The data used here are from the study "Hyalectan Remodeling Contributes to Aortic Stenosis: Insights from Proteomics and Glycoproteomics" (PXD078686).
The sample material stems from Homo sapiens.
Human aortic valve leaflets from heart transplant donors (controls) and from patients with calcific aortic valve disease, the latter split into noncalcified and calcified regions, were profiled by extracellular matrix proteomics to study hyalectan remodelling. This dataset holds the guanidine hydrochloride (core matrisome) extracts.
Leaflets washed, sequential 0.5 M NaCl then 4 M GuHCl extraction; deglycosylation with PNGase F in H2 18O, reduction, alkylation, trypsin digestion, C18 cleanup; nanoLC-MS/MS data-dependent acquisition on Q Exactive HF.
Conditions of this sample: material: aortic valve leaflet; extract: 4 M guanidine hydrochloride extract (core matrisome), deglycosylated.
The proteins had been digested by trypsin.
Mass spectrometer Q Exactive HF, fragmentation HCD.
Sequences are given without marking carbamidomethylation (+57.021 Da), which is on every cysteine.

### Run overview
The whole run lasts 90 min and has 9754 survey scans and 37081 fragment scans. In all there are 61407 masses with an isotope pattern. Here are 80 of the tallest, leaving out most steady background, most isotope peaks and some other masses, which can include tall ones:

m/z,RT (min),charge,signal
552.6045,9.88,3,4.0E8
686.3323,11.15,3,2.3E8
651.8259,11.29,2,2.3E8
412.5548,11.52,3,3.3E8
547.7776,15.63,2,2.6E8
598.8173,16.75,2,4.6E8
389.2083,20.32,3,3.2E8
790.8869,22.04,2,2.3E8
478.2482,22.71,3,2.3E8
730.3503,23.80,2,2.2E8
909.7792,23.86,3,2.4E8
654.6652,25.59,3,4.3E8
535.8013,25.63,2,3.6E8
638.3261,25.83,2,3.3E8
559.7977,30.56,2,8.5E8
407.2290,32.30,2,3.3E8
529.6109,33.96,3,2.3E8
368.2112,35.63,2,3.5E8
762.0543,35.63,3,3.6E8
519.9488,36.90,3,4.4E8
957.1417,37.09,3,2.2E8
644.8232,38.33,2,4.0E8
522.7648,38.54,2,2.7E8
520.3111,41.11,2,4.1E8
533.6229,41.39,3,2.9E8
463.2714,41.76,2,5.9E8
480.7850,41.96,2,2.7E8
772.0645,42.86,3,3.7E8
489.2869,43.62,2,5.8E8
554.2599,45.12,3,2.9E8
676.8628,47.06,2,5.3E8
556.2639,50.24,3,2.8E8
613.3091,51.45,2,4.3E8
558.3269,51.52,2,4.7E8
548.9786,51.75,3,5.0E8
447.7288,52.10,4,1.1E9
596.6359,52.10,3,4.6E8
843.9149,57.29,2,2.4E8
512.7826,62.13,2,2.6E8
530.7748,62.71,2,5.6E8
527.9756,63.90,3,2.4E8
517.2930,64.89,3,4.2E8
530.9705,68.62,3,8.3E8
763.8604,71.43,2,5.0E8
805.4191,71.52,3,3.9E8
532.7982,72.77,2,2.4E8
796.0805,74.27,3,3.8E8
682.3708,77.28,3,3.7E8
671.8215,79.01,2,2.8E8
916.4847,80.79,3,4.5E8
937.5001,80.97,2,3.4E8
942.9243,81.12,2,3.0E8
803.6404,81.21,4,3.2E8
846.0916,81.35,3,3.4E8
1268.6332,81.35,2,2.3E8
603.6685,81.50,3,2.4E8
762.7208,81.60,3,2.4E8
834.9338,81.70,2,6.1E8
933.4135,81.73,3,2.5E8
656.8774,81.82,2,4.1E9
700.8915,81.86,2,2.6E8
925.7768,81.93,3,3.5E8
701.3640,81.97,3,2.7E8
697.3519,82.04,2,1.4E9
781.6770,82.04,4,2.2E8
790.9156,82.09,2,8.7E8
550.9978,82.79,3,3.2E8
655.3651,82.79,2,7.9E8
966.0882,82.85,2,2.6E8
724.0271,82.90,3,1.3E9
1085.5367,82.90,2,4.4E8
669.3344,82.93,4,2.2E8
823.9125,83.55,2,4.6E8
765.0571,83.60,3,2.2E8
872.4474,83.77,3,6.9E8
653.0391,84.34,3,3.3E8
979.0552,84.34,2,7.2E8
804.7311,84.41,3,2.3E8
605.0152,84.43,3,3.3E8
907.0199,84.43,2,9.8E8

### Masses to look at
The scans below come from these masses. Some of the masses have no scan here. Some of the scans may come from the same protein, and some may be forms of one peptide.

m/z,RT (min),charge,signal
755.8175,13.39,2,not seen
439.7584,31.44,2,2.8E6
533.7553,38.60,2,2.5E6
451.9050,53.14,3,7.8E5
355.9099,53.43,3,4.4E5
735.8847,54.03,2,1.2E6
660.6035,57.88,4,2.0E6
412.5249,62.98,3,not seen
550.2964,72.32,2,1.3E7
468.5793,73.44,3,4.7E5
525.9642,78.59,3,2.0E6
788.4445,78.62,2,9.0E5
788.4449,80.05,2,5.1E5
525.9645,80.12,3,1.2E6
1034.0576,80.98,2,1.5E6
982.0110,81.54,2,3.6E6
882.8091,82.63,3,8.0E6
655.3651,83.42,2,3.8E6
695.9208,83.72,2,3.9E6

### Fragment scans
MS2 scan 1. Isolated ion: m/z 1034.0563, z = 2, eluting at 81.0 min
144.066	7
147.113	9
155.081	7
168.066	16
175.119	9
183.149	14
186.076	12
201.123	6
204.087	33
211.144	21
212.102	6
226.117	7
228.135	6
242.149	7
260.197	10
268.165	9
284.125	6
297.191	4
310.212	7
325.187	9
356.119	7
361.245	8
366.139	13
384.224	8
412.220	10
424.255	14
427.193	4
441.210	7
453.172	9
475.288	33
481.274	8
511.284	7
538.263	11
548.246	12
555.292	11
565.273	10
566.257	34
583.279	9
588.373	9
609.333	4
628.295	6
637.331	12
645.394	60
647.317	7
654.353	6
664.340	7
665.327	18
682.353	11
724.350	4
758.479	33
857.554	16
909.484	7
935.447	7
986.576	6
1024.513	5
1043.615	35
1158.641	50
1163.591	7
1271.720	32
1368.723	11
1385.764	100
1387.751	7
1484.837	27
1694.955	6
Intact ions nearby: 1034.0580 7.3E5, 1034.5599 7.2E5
Assignments: 147.11 -> y(1); 260.20 -> y(2); 361.25 -> y(3); 475.29 -> y(4); 588.37 -> y(5); 645.39 -> y(6); 758.48 -> y(7); 857.55 -> y(8); 986.58 -> y(9); 1043.62 -> y(10); 1158.64 -> y(11); 1271.72 -> y(12); 1385.76 -> y(13); 1484.84 -> y(14); 1694.96 -> y(16); 583.28 -> b(7); 682.35 -> b(8); 909.48 -> b(10); 1024.51 -> b(11); 1368.72 -> y(13)-17; 356.12 -> b(5)-17; 453.17 -> b(6)-17; 565.27 -> b(7)-18; 566.26 -> b(7)-17; 664.34 -> b(8)-18; 665.33 -> b(8)-17; 555.29 -> a(7); 654.35 -> a(8); 155.08 -> int. GP; 183.15 -> int. PL-28; 211.14 -> int. PL; 212.10 -> int. GGP; 228.14 -> int. NL; 268.17 -> int. GPL; 310.21 -> int. PLV; 325.19 -> int. GGPL; 424.26 -> int. PLVN
Candidate: GNSGGPLVNLDGEVIGINTLK, firm
From: Serine protease HTRA1 (HTRA1, Q92743) (or a close relative)

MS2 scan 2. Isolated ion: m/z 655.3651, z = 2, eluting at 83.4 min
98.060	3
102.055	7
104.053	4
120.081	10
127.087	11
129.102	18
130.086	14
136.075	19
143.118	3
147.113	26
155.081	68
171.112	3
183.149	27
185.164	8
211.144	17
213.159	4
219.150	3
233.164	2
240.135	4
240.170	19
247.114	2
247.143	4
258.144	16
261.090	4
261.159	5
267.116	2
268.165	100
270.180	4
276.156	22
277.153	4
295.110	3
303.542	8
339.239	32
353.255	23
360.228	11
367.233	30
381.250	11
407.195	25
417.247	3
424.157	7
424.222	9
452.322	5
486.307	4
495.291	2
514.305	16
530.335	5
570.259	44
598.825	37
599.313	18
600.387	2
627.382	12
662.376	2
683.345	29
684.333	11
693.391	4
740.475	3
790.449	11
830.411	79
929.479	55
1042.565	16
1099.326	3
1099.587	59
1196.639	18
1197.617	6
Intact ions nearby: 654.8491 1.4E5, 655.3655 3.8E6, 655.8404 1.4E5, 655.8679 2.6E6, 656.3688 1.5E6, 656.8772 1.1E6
Assignments: 147.11 -> y(1); 276.16 -> y(2); 407.20 -> y(3); 570.26 -> y(4); 683.35 -> y(5); 830.41 -> y(6); 929.48 -> y(7); 1042.57 -> y(8); 1099.59 -> y(9); 1196.64 -> y(10); 598.83 -> y(10)^2; 211.14 -> b(2); 268.17 -> b(3); 381.25 -> b(4); 627.38 -> b(6); 740.48 -> b(7); 129.10 -> y(1)-18; 130.09 -> y(1)-17; 258.14 -> y(2)-18; 183.15 -> a(2); 240.17 -> a(3); 353.26 -> a(4); 127.09 -> int. PG-28; 143.12 -> int. GL-28; 155.08 -> int. PG; 171.11 -> int. GL; 185.16 -> int. LV-28; 213.16 -> int. LV; 219.15 -> int. VF-28; 233.16 -> int. FL-28; 247.14 -> int. VF; 261.09 -> int. ME; 261.16 -> int. FL; 267.12 -> int. YM-28; 270.18 -> int. GLV; 277.15 -> int. LY; 295.11 -> int. YM; 360.23 -> int. LVF; 367.23 -> int. PGLV; 417.25 -> int. GLVF; 424.16 -> int. YME; 424.22 -> int. FLY; 514.31 -> int. PGLVF; 102.06 -> E immonium; 104.05 -> M immonium; 120.08 -> F immonium; 136.08 -> Y immonium
Candidate: LPGLVFLYMEK, firm
From: Prolargin (PRELP, P51888)

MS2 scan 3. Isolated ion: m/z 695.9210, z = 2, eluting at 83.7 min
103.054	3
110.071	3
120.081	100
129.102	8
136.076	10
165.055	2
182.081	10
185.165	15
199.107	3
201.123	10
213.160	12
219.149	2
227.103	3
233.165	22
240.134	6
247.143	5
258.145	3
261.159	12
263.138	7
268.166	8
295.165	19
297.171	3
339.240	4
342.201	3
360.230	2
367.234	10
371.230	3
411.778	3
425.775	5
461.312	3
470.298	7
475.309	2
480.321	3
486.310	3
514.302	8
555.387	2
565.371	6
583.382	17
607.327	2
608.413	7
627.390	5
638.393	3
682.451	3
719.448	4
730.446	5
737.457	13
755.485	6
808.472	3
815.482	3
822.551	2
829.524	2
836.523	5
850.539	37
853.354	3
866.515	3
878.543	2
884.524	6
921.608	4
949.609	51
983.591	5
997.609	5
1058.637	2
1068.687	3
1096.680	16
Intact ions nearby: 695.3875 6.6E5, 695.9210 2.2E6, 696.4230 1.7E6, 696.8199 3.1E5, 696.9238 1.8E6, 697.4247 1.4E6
Assignments: 182.08 -> y(1); 295.17 -> y(2); 213.16 -> b(2); 342.20 -> b(3); 470.30 -> b(4); 583.38 -> b(5); 737.46 -> b(7); 850.54 -> b(8); 425.78 -> b(8)^2; 949.61 -> b(9); 475.31 -> b(9)^2; 1096.68 -> b(10); 565.37 -> b(5)-18; 719.45 -> b(7)-18; 360.23 -> b(7)-18^2; 185.17 -> a(2); 555.39 -> a(5); 822.55 -> a(8); 921.61 -> a(9); 1068.69 -> a(10); 219.15 -> int. VF-28; 233.17 -> int. FL-28; 240.13 -> int. EK-18; 247.14 -> int. VF; 258.15 -> int. EK; 261.16 -> int. FL; 268.17 -> int. LPG; 339.24 -> int. KLP; 367.23 -> int. PGLV; 371.23 -> int. LEK; 514.30 -> int. PGLVF; 627.39 -> int. PGLVFL; 120.08 -> F immonium; 136.08 -> Y immonium
Candidate: VLEKLPGLVFLY, firm
From: Prolargin (PRELP, P51888)

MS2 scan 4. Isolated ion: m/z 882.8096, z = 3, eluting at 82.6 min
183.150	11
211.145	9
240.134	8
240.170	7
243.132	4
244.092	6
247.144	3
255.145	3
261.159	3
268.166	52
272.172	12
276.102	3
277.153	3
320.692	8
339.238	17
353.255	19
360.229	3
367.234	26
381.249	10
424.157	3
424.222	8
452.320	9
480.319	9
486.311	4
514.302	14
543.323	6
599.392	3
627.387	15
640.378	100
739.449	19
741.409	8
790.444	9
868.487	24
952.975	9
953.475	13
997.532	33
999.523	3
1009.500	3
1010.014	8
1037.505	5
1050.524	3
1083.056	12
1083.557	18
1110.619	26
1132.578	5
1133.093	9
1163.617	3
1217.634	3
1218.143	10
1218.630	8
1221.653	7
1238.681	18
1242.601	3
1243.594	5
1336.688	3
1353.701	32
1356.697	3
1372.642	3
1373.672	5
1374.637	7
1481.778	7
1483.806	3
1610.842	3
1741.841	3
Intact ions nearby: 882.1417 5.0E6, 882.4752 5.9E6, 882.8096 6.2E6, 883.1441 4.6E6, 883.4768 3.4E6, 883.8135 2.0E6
Assignments: 272.17 -> y(2); 543.32 -> y(5); 640.38 -> y(6); 320.69 -> y(6)^2; 739.45 -> y(7); 868.49 -> y(8); 997.53 -> y(9); 1110.62 -> y(10); 1238.68 -> y(11); 1353.70 -> y(12); 1481.78 -> y(13); 741.41 -> y(13)^2; 1610.84 -> y(14); 952.98 -> y(16)^2; 1083.06 -> y(18)^2; 1132.58 -> y(19)^2; 1217.63 -> y(21)^2; 211.15 -> b(2); 268.17 -> b(3); 381.25 -> b(4); 480.32 -> b(5); 627.39 -> b(6); 1163.62 -> b(10); 953.48 -> b(16)^2; 255.15 -> y(2)-17; 1221.65 -> y(11)-17; 1336.69 -> y(12)-17; 183.15 -> a(2); 240.17 -> a(3); 353.26 -> a(4); 452.32 -> a(5); 599.39 -> a(6); 243.13 -> int. LE; 244.09 -> int. N[+0.9840]Q; 247.14 -> int. VF; 261.16 -> int. FL; 277.15 -> int. LY; 360.23 -> int. LVF; 367.23 -> int. PGLV; 424.16 -> int. YME; 424.22 -> int. FLY; 514.30 -> int. PGLVF; 1083.56 -> y(18)^2 M+1; 1218.14 -> y(21)^2 M+1
Candidate: LPGLVFLYMEKN[+0.9840]QLEEVPSALPR at M+2, good
From: Prolargin (PRELP, P51888)

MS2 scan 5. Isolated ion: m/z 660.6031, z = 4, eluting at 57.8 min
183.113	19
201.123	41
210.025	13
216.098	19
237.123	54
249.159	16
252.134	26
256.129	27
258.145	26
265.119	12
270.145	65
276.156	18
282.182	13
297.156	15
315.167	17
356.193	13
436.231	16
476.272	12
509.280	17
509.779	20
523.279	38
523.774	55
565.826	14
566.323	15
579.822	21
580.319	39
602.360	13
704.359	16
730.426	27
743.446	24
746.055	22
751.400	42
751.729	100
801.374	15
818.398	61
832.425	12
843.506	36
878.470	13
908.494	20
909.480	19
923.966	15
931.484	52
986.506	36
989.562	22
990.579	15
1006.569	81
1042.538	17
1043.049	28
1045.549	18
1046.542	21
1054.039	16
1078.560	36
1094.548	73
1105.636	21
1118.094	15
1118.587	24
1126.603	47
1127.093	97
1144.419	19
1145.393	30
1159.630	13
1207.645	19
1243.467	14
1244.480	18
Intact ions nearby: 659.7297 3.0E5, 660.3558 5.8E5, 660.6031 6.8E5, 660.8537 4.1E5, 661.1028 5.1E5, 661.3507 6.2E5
Assignments: 276.16 -> y(2); 476.27 -> y(4); 704.36 -> y(6); 818.40 -> y(7); 931.48 -> y(8); 1094.55 -> y(9); 1207.65 -> y(10); 986.51 -> y(16)^2; 1043.05 -> y(17)^2; 1078.56 -> y(18)^2; 1127.09 -> y(19)^2; 751.73 -> y(19)^3; 201.12 -> b(2); 258.15 -> y(2)-18; 801.37 -> y(7)-17; 1118.09 -> y(19)-18^2; 183.11 -> b(2)-18; 270.15 -> b(3)-18; 282.18 -> int. PAI; 297.16 -> int. NSI-18; 315.17 -> int. NSI; 1118.59 -> y(19)-18^2 M+1
Candidate: ISSVPAINN[+0.9840]RLEHLYLNNNSIEK, tentative; alternatively ISSVPAIN[+0.9840]NRLEHLYLNNNSIEK, tentative
The site of the modification is ambiguous.
From: Prolargin (PRELP, P51888)

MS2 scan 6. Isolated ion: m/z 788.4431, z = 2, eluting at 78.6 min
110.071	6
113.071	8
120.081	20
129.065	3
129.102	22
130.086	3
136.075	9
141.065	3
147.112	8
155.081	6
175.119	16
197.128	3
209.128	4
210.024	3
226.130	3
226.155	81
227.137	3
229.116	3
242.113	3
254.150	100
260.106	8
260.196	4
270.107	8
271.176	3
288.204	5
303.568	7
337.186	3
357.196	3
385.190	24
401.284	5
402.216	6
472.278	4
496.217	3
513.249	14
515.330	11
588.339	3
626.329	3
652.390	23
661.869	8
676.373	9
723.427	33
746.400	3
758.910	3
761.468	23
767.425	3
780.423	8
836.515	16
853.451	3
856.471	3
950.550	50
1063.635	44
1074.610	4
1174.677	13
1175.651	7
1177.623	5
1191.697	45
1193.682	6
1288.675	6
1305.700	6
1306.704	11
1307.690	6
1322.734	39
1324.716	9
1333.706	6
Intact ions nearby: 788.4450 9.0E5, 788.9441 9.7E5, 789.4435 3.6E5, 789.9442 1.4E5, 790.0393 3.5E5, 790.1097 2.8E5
Assignments: 175.12 -> y(1); 288.20 -> y(2); 401.28 -> y(3); 515.33 -> y(4); 652.39 -> y(5); 723.43 -> y(6); 836.52 -> y(7); 950.55 -> y(8); 1063.64 -> y(9); 1191.70 -> y(10); 1322.73 -> y(11); 661.87 -> y(11)^2; 141.07 -> b(1); 254.15 -> b(2); 385.19 -> b(3); 513.25 -> b(4); 626.33 -> b(5); 853.45 -> b(7); 1288.68 -> b(11); 271.18 -> y(2)-17; 1174.68 -> y(10)-17; 1305.70 -> y(11)-17; 496.22 -> b(4)-17; 113.07 -> a(1); 226.16 -> a(2); 357.20 -> a(3); 260.11 -> int. MQ; 110.07 -> H immonium
Candidate: [+26.0157]-NLMQLNLAHNILR, good
From: Prolargin (PRELP, P51888)

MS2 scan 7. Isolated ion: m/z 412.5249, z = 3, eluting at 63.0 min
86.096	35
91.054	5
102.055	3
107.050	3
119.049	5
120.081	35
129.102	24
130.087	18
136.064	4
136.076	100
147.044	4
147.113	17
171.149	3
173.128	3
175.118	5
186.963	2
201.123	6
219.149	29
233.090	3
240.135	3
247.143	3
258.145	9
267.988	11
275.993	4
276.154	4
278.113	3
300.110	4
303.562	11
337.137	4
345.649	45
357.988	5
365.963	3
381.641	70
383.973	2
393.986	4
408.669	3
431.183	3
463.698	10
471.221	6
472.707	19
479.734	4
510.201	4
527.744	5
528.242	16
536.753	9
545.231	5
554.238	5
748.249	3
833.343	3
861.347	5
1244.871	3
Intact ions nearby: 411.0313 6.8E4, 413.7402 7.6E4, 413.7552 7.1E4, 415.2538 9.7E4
Assignments: 147.11 -> y(1); 276.15 -> y(2); 479.73 -> y(8)^2; 536.75 -> y(9)^2; 278.11 -> b(2); 861.35 -> b(7); 129.10 -> y(1)-18; 130.09 -> y(1)-17; 258.15 -> y(2)-18; 471.22 -> y(8)-17^2; 527.74 -> y(9)-18^2; 528.24 -> y(9)-17^2; 86.10 -> L/I immonium; 102.06 -> E immonium; 120.08 -> F immonium; 136.08 -> Y immonium
Candidate: YNFIADVVEK plus a calcium ion in place of two protons (+37.947 Da), site not determined, good
From: Serine protease HTRA1 (HTRA1, Q92743) (or a close relative)

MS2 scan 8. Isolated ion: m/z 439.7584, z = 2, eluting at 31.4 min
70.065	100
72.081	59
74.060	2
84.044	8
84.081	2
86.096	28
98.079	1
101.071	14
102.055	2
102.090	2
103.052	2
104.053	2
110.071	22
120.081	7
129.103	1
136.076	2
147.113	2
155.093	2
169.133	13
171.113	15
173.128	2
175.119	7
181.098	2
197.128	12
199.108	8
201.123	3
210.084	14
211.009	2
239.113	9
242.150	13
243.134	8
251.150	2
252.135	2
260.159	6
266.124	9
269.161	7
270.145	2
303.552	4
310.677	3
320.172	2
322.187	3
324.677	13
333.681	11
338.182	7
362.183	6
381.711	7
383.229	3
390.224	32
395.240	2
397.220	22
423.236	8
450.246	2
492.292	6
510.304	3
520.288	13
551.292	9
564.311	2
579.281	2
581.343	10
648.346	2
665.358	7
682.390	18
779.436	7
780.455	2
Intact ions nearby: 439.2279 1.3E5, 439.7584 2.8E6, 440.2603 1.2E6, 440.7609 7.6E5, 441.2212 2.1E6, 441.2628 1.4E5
Assignments: 260.16 -> y(2); 397.22 -> y(3); 510.30 -> y(4); 581.34 -> y(5); 682.39 -> y(6); 779.44 -> y(7); 390.22 -> y(7)^2; 197.13 -> b(2); 242.15 -> y(2)-18; 243.13 -> y(2)-17; 492.29 -> y(4)-18; 564.31 -> y(5)-17; 665.36 -> y(6)-17; 381.71 -> y(7)-17^2; 169.13 -> a(2); 171.11 -> int. PT-28; 181.10 -> int. PT-18; 199.11 -> int. PT; 251.15 -> int. IH; 252.14 -> int. PTA-18; 266.12 -> int. HQ; 270.15 -> int. PTA; 322.19 -> int. AIH; 383.23 -> int. PTAI; 423.24 -> int. TAIH; 450.25 -> int. AIHQ; 520.29 -> int. PTAIH; 648.35 -> int. PTAIHQ; 70.07 -> P immonium; 72.08 -> V immonium; 74.06 -> T immonium; 84.04 -> Q-17 immonium; 86.10 -> L/I immonium; 101.07 -> Q immonium; 110.07 -> H immonium
Candidate: VPTAIHQL, firm
From: Prolargin (PRELP, P51888)

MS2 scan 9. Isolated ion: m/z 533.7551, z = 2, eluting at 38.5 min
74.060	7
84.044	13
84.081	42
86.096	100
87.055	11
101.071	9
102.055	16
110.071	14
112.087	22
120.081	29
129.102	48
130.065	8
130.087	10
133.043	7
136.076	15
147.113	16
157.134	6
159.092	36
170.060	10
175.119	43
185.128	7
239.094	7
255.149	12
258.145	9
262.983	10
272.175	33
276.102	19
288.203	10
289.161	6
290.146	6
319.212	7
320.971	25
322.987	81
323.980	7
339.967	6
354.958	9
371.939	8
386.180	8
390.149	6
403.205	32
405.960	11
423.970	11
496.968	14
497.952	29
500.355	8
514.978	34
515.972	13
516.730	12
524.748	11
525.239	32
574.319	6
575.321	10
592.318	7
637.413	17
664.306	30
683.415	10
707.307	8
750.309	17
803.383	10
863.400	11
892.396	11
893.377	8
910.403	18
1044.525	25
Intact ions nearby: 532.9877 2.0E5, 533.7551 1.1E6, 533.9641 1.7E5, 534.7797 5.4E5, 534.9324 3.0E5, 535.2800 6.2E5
Assignments: no assignments
Candidate: not identified

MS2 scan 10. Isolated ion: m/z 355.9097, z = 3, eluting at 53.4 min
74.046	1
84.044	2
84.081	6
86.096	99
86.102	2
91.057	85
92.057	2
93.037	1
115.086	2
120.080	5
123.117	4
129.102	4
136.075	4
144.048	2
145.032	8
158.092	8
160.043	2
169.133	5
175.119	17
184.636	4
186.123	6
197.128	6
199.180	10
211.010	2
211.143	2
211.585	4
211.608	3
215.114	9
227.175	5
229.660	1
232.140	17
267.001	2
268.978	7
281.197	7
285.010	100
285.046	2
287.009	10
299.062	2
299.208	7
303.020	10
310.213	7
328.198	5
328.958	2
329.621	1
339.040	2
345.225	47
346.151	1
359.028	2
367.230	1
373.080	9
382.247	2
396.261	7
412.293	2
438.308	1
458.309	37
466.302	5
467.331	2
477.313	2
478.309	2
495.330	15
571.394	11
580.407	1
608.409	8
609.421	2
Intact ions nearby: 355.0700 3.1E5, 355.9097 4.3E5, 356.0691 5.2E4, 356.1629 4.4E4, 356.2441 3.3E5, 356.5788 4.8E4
Assignments: 175.12 -> y(1); 232.14 -> y(2); 345.23 -> y(3); 458.31 -> y(4); 229.66 -> y(4)^2; 571.39 -> y(5); 186.12 -> b(2); 299.21 -> b(3); 396.26 -> b(4); 495.33 -> b(5); 608.41 -> b(6); 158.09 -> y(1)-17; 215.11 -> y(2)-17; 328.20 -> y(3)-17; 281.20 -> b(3)-18; 477.31 -> b(5)-18; 467.33 -> a(5); 169.13 -> int. PV-28; 197.13 -> int. PV; 199.18 -> int. LL-28; 211.14 -> int. LP; 227.18 -> int. LL; 310.21 -> int. LPV; 438.31 -> int. KLPV; 84.08 -> K-17 immonium; 86.10 -> L/I immonium
Candidate: GKLPVLLLGR, firm
From: Serine protease HTRA1 (HTRA1, Q92743)

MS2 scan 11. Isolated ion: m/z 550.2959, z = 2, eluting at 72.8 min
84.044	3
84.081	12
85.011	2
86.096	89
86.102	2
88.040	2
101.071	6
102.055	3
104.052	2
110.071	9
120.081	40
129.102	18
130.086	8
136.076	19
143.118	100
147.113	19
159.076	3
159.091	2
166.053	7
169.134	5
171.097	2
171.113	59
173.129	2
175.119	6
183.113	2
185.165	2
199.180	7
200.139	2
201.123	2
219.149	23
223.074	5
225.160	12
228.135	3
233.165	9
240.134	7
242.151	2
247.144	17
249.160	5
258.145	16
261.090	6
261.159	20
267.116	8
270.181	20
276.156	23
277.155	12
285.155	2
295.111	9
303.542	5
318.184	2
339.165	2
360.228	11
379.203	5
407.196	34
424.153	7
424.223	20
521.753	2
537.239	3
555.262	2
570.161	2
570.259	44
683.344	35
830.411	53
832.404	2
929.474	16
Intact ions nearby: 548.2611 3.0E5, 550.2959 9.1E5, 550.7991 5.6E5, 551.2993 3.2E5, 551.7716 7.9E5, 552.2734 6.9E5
Compared with scan 2, the neutral mass is about 210.14 Da lighter. The peaks in common include that scan's y(1), y(2), y(3), y(4), y(5), y(6) and y(7). Moved by the same mass: that scan's b(4) to 171.11 (b(2) here).
Assignments: 147.11 -> y(1); 276.16 -> y(2); 407.20 -> y(3); 570.26 -> y(4); 683.34 -> y(5); 830.41 -> y(6); 929.47 -> y(7); 171.11 -> b(2); 270.18 -> b(3); 129.10 -> y(1)-18; 130.09 -> y(1)-17; 258.15 -> y(2)-18; 143.12 -> a(2); 219.15 -> int. VF-28; 233.17 -> int. FL-28; 247.14 -> int. VF; 249.16 -> int. LY-28; 261.09 -> int. ME; 261.16 -> int. FL; 267.12 -> int. YM-28; 277.16 -> int. LY; 295.11 -> int. YM; 360.23 -> int. LVF; 424.15 -> int. YME; 424.22 -> int. FLY; 537.24 -> int. LYME; 555.26 -> int. FLYM; 84.04 -> E-18 immonium; 84.08 -> K-17 immonium; 86.10 -> L/I immonium; 102.06 -> E immonium; 104.05 -> M immonium; 120.08 -> F immonium; 136.08 -> Y immonium
Candidate: GLVFLYMEK, firm
From: Prolargin (PRELP, P51888)

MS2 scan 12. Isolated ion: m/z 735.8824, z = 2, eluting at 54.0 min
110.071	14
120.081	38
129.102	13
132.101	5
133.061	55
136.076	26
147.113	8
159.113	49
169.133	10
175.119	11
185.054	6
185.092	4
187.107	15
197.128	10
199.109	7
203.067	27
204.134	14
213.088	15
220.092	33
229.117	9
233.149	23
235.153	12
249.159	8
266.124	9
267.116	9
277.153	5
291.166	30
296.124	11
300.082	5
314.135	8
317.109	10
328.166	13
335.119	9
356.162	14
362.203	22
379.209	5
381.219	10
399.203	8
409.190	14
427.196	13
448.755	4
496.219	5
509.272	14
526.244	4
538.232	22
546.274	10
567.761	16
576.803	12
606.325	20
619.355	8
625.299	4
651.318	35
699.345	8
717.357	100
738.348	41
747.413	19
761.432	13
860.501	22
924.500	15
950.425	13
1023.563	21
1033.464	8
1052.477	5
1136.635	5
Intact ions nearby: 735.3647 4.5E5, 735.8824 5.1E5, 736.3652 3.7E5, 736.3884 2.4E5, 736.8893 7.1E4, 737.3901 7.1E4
Assignments: 133.06 -> y(1); 220.09 -> y(2); 335.12 -> y(3); 197.13 -> b(2); 619.36 -> b(6); 747.41 -> b(7); 860.50 -> b(8); 1023.56 -> b(9); 1136.64 -> b(10); 203.07 -> y(2)-17; 317.11 -> y(3)-18; 169.13 -> a(2); 379.21 -> int. IHQ; 110.07 -> H immonium; 136.08 -> Y immonium
Candidate: VPTAIHQLYLDSN, firm
From: Prolargin (PRELP, P51888)

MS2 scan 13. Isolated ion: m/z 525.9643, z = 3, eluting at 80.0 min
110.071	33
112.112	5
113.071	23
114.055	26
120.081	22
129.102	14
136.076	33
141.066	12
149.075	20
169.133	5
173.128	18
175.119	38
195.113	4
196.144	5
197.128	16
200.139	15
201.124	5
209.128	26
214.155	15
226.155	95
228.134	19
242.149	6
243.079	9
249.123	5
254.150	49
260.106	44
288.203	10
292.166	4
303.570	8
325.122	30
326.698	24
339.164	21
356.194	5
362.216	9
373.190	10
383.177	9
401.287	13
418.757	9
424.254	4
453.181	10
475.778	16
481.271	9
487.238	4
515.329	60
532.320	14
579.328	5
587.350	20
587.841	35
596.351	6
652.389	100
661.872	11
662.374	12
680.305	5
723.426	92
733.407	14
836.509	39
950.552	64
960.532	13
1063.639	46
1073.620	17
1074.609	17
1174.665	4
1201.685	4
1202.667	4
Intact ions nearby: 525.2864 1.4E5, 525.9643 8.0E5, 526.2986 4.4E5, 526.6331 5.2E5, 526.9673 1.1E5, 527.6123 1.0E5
Same neutral mass as scan 6, in a different charge state. Recurring here: that scan's y(3), y(4), y(5), y(6), y(7), y(8), y(9) and y(11)^2.
Assignments: 175.12 -> y(1); 288.20 -> y(2); 401.29 -> y(3); 515.33 -> y(4); 652.39 -> y(5); 326.70 -> y(5)^2; 723.43 -> y(6); 362.22 -> y(6)^2; 836.51 -> y(7); 418.76 -> y(7)^2; 950.55 -> y(8); 475.78 -> y(8)^2; 1063.64 -> y(9); 532.32 -> y(9)^2; 596.35 -> y(10)^2; 661.87 -> y(11)^2; 141.07 -> b(1); 254.15 -> b(2); 1174.67 -> y(10)-17; 587.84 -> y(10)-17^2; 113.07 -> a(1); 226.16 -> a(2); 200.14 -> int. LN-28; 214.16 -> int. QL-28; 228.13 -> int. LN; 242.15 -> int. QL; 260.11 -> int. MQ; 356.19 -> int. QLN; 373.19 -> int. LMQ; 110.07 -> H immonium; 662.37 -> y(11)^2 M+1
Candidate: [+26.0157]-NLMQLNLAHNILR, good
From: Prolargin (PRELP, P51888)

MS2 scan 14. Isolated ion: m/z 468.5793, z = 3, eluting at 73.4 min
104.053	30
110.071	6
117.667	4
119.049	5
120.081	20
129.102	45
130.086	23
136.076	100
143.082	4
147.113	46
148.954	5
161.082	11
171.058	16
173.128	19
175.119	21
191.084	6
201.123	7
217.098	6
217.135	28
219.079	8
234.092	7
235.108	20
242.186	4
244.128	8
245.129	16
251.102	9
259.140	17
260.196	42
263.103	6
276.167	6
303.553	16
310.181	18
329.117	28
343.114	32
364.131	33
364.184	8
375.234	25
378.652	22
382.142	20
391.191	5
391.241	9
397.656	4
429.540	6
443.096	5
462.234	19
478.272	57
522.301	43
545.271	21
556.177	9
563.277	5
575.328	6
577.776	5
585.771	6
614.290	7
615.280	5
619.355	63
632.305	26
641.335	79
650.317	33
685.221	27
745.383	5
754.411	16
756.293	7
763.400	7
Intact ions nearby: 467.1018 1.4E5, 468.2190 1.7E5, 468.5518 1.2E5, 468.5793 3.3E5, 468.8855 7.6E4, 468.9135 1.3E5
Assignments: 147.11 -> y(1); 260.20 -> y(2); 391.24 -> y(3); 478.27 -> y(4); 641.34 -> y(5); 754.41 -> y(6); 244.13 -> b(2); 391.19 -> b(3); 462.23 -> b(4); 563.28 -> b(5); 650.32 -> b(6); 763.40 -> b(7); 129.10 -> y(1)-18; 130.09 -> y(1)-17; 242.19 -> y(2)-18; 545.27 -> b(5)-18; 632.31 -> b(6)-18; 745.38 -> b(7)-18; 173.13 -> int. SL-28; 191.08 -> int. SM-28; 201.12 -> int. SL; 219.08 -> int. SM; 235.11 -> int. N[+0.9840]F-28; 251.10 -> int. YS; 263.10 -> int. N[+0.9840]F; 364.13 -> int. YSM-18; 364.18 -> int. SLY; 382.14 -> int. YSM; 104.05 -> M immonium; 120.08 -> F immonium; 136.08 -> Y immonium
Candidate: KN[+0.9840]FATSLYSMIK, firm
From: Annexin A5 (ANXA5, P08758)

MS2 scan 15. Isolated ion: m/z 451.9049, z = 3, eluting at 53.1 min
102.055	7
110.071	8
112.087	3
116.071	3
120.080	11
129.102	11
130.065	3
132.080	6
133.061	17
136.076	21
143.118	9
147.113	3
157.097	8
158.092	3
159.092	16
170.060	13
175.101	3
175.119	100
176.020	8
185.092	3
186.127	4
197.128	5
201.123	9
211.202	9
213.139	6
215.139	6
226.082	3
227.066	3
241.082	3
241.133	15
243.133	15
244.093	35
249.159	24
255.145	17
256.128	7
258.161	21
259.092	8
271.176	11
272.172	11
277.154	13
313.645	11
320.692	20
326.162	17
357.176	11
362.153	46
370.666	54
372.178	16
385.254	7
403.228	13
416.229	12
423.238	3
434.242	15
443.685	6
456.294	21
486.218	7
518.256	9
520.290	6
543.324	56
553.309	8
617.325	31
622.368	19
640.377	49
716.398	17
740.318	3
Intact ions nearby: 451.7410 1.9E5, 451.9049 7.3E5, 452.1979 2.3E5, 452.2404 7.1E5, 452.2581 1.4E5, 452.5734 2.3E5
Assignments: 175.12 -> y(1); 272.17 -> y(2); 385.25 -> y(3); 456.29 -> y(4); 543.32 -> y(5); 640.38 -> y(6); 320.69 -> y(6)^2; 244.09 -> b(2); 357.18 -> b(3); 486.22 -> b(4); 158.09 -> y(1)-17; 255.15 -> y(2)-17; 622.37 -> y(6)-18; 226.08 -> b(2)-18; 227.07 -> b(2)-17; 256.13 -> int. PSA; 372.18 -> int. LEE; 102.06 -> E immonium; 112.09 -> R-17 immonium
Candidate: N[+0.9840]QLEEVPSALPR, fair; alternatively NQ[+0.9840]LEEVPSALPR, speculative
The site of the modification is ambiguous.
From: Prolargin (PRELP, P51888)

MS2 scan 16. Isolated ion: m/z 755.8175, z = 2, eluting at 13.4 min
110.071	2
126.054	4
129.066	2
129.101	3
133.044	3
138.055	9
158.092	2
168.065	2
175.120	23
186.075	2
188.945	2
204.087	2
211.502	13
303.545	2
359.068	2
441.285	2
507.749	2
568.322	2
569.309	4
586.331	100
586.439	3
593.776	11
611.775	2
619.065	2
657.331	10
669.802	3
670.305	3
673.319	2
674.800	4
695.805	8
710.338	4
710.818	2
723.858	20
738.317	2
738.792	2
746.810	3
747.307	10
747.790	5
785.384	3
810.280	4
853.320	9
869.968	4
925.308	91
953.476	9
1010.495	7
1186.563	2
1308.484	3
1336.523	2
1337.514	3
Assignments: no assignments
Candidate: unknown

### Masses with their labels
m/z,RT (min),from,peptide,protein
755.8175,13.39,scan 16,no label,-
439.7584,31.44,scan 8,VPTAIHQL,PRELP
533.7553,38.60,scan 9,no label,-
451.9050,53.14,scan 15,N[+0.9840]QLEEVPSALPR (site uncertain),PRELP
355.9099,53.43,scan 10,GKLPVLLLGR,HTRA1
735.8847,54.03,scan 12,VPTAIHQLYLDSN,PRELP
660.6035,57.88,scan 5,ISSVPAINN[+0.9840]RLEHLYLNNNSIEK (site uncertain),PRELP
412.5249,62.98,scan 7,"YNFIADVVEK plus a calcium ion in place of two protons (+37.947 Da), site not determined",HTRA1 (or a close relative)
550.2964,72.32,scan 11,GLVFLYMEK,PRELP
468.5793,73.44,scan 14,KN[+0.9840]FATSLYSMIK,ANXA5
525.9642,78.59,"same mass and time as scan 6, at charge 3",[+26.0157]-NLMQLNLAHNILR,PRELP
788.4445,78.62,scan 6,[+26.0157]-NLMQLNLAHNILR,PRELP
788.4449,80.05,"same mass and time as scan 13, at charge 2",[+26.0157]-NLMQLNLAHNILR,PRELP
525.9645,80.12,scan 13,[+26.0157]-NLMQLNLAHNILR,PRELP
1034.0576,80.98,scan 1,GNSGGPLVNLDGEVIGINTLK,HTRA1 (or a close relative)
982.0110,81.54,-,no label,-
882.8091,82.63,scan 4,LPGLVFLYMEKN[+0.9840]QLEEVPSALPR at M+2,PRELP
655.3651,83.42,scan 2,LPGLVFLYMEK,PRELP
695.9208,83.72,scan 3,VLEKLPGLVFLY,PRELP

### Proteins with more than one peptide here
- Scans 1, 7 and 10: 3 peptides of Serine protease HTRA1 (HTRA1, Q92743). These scans cover residues 169-178, 260-269 and 326-346 of its 480 residues. 2 of the peptides could also come from a close relative.
- Scans 2, 3, 4, 5, 6, 8, 11, 12, 13 and 15: 9 peptides of Prolargin (PRELP, P51888). These scans cover residues 145-171, 222-234, 240-252 and 303-325 of its 382 residues.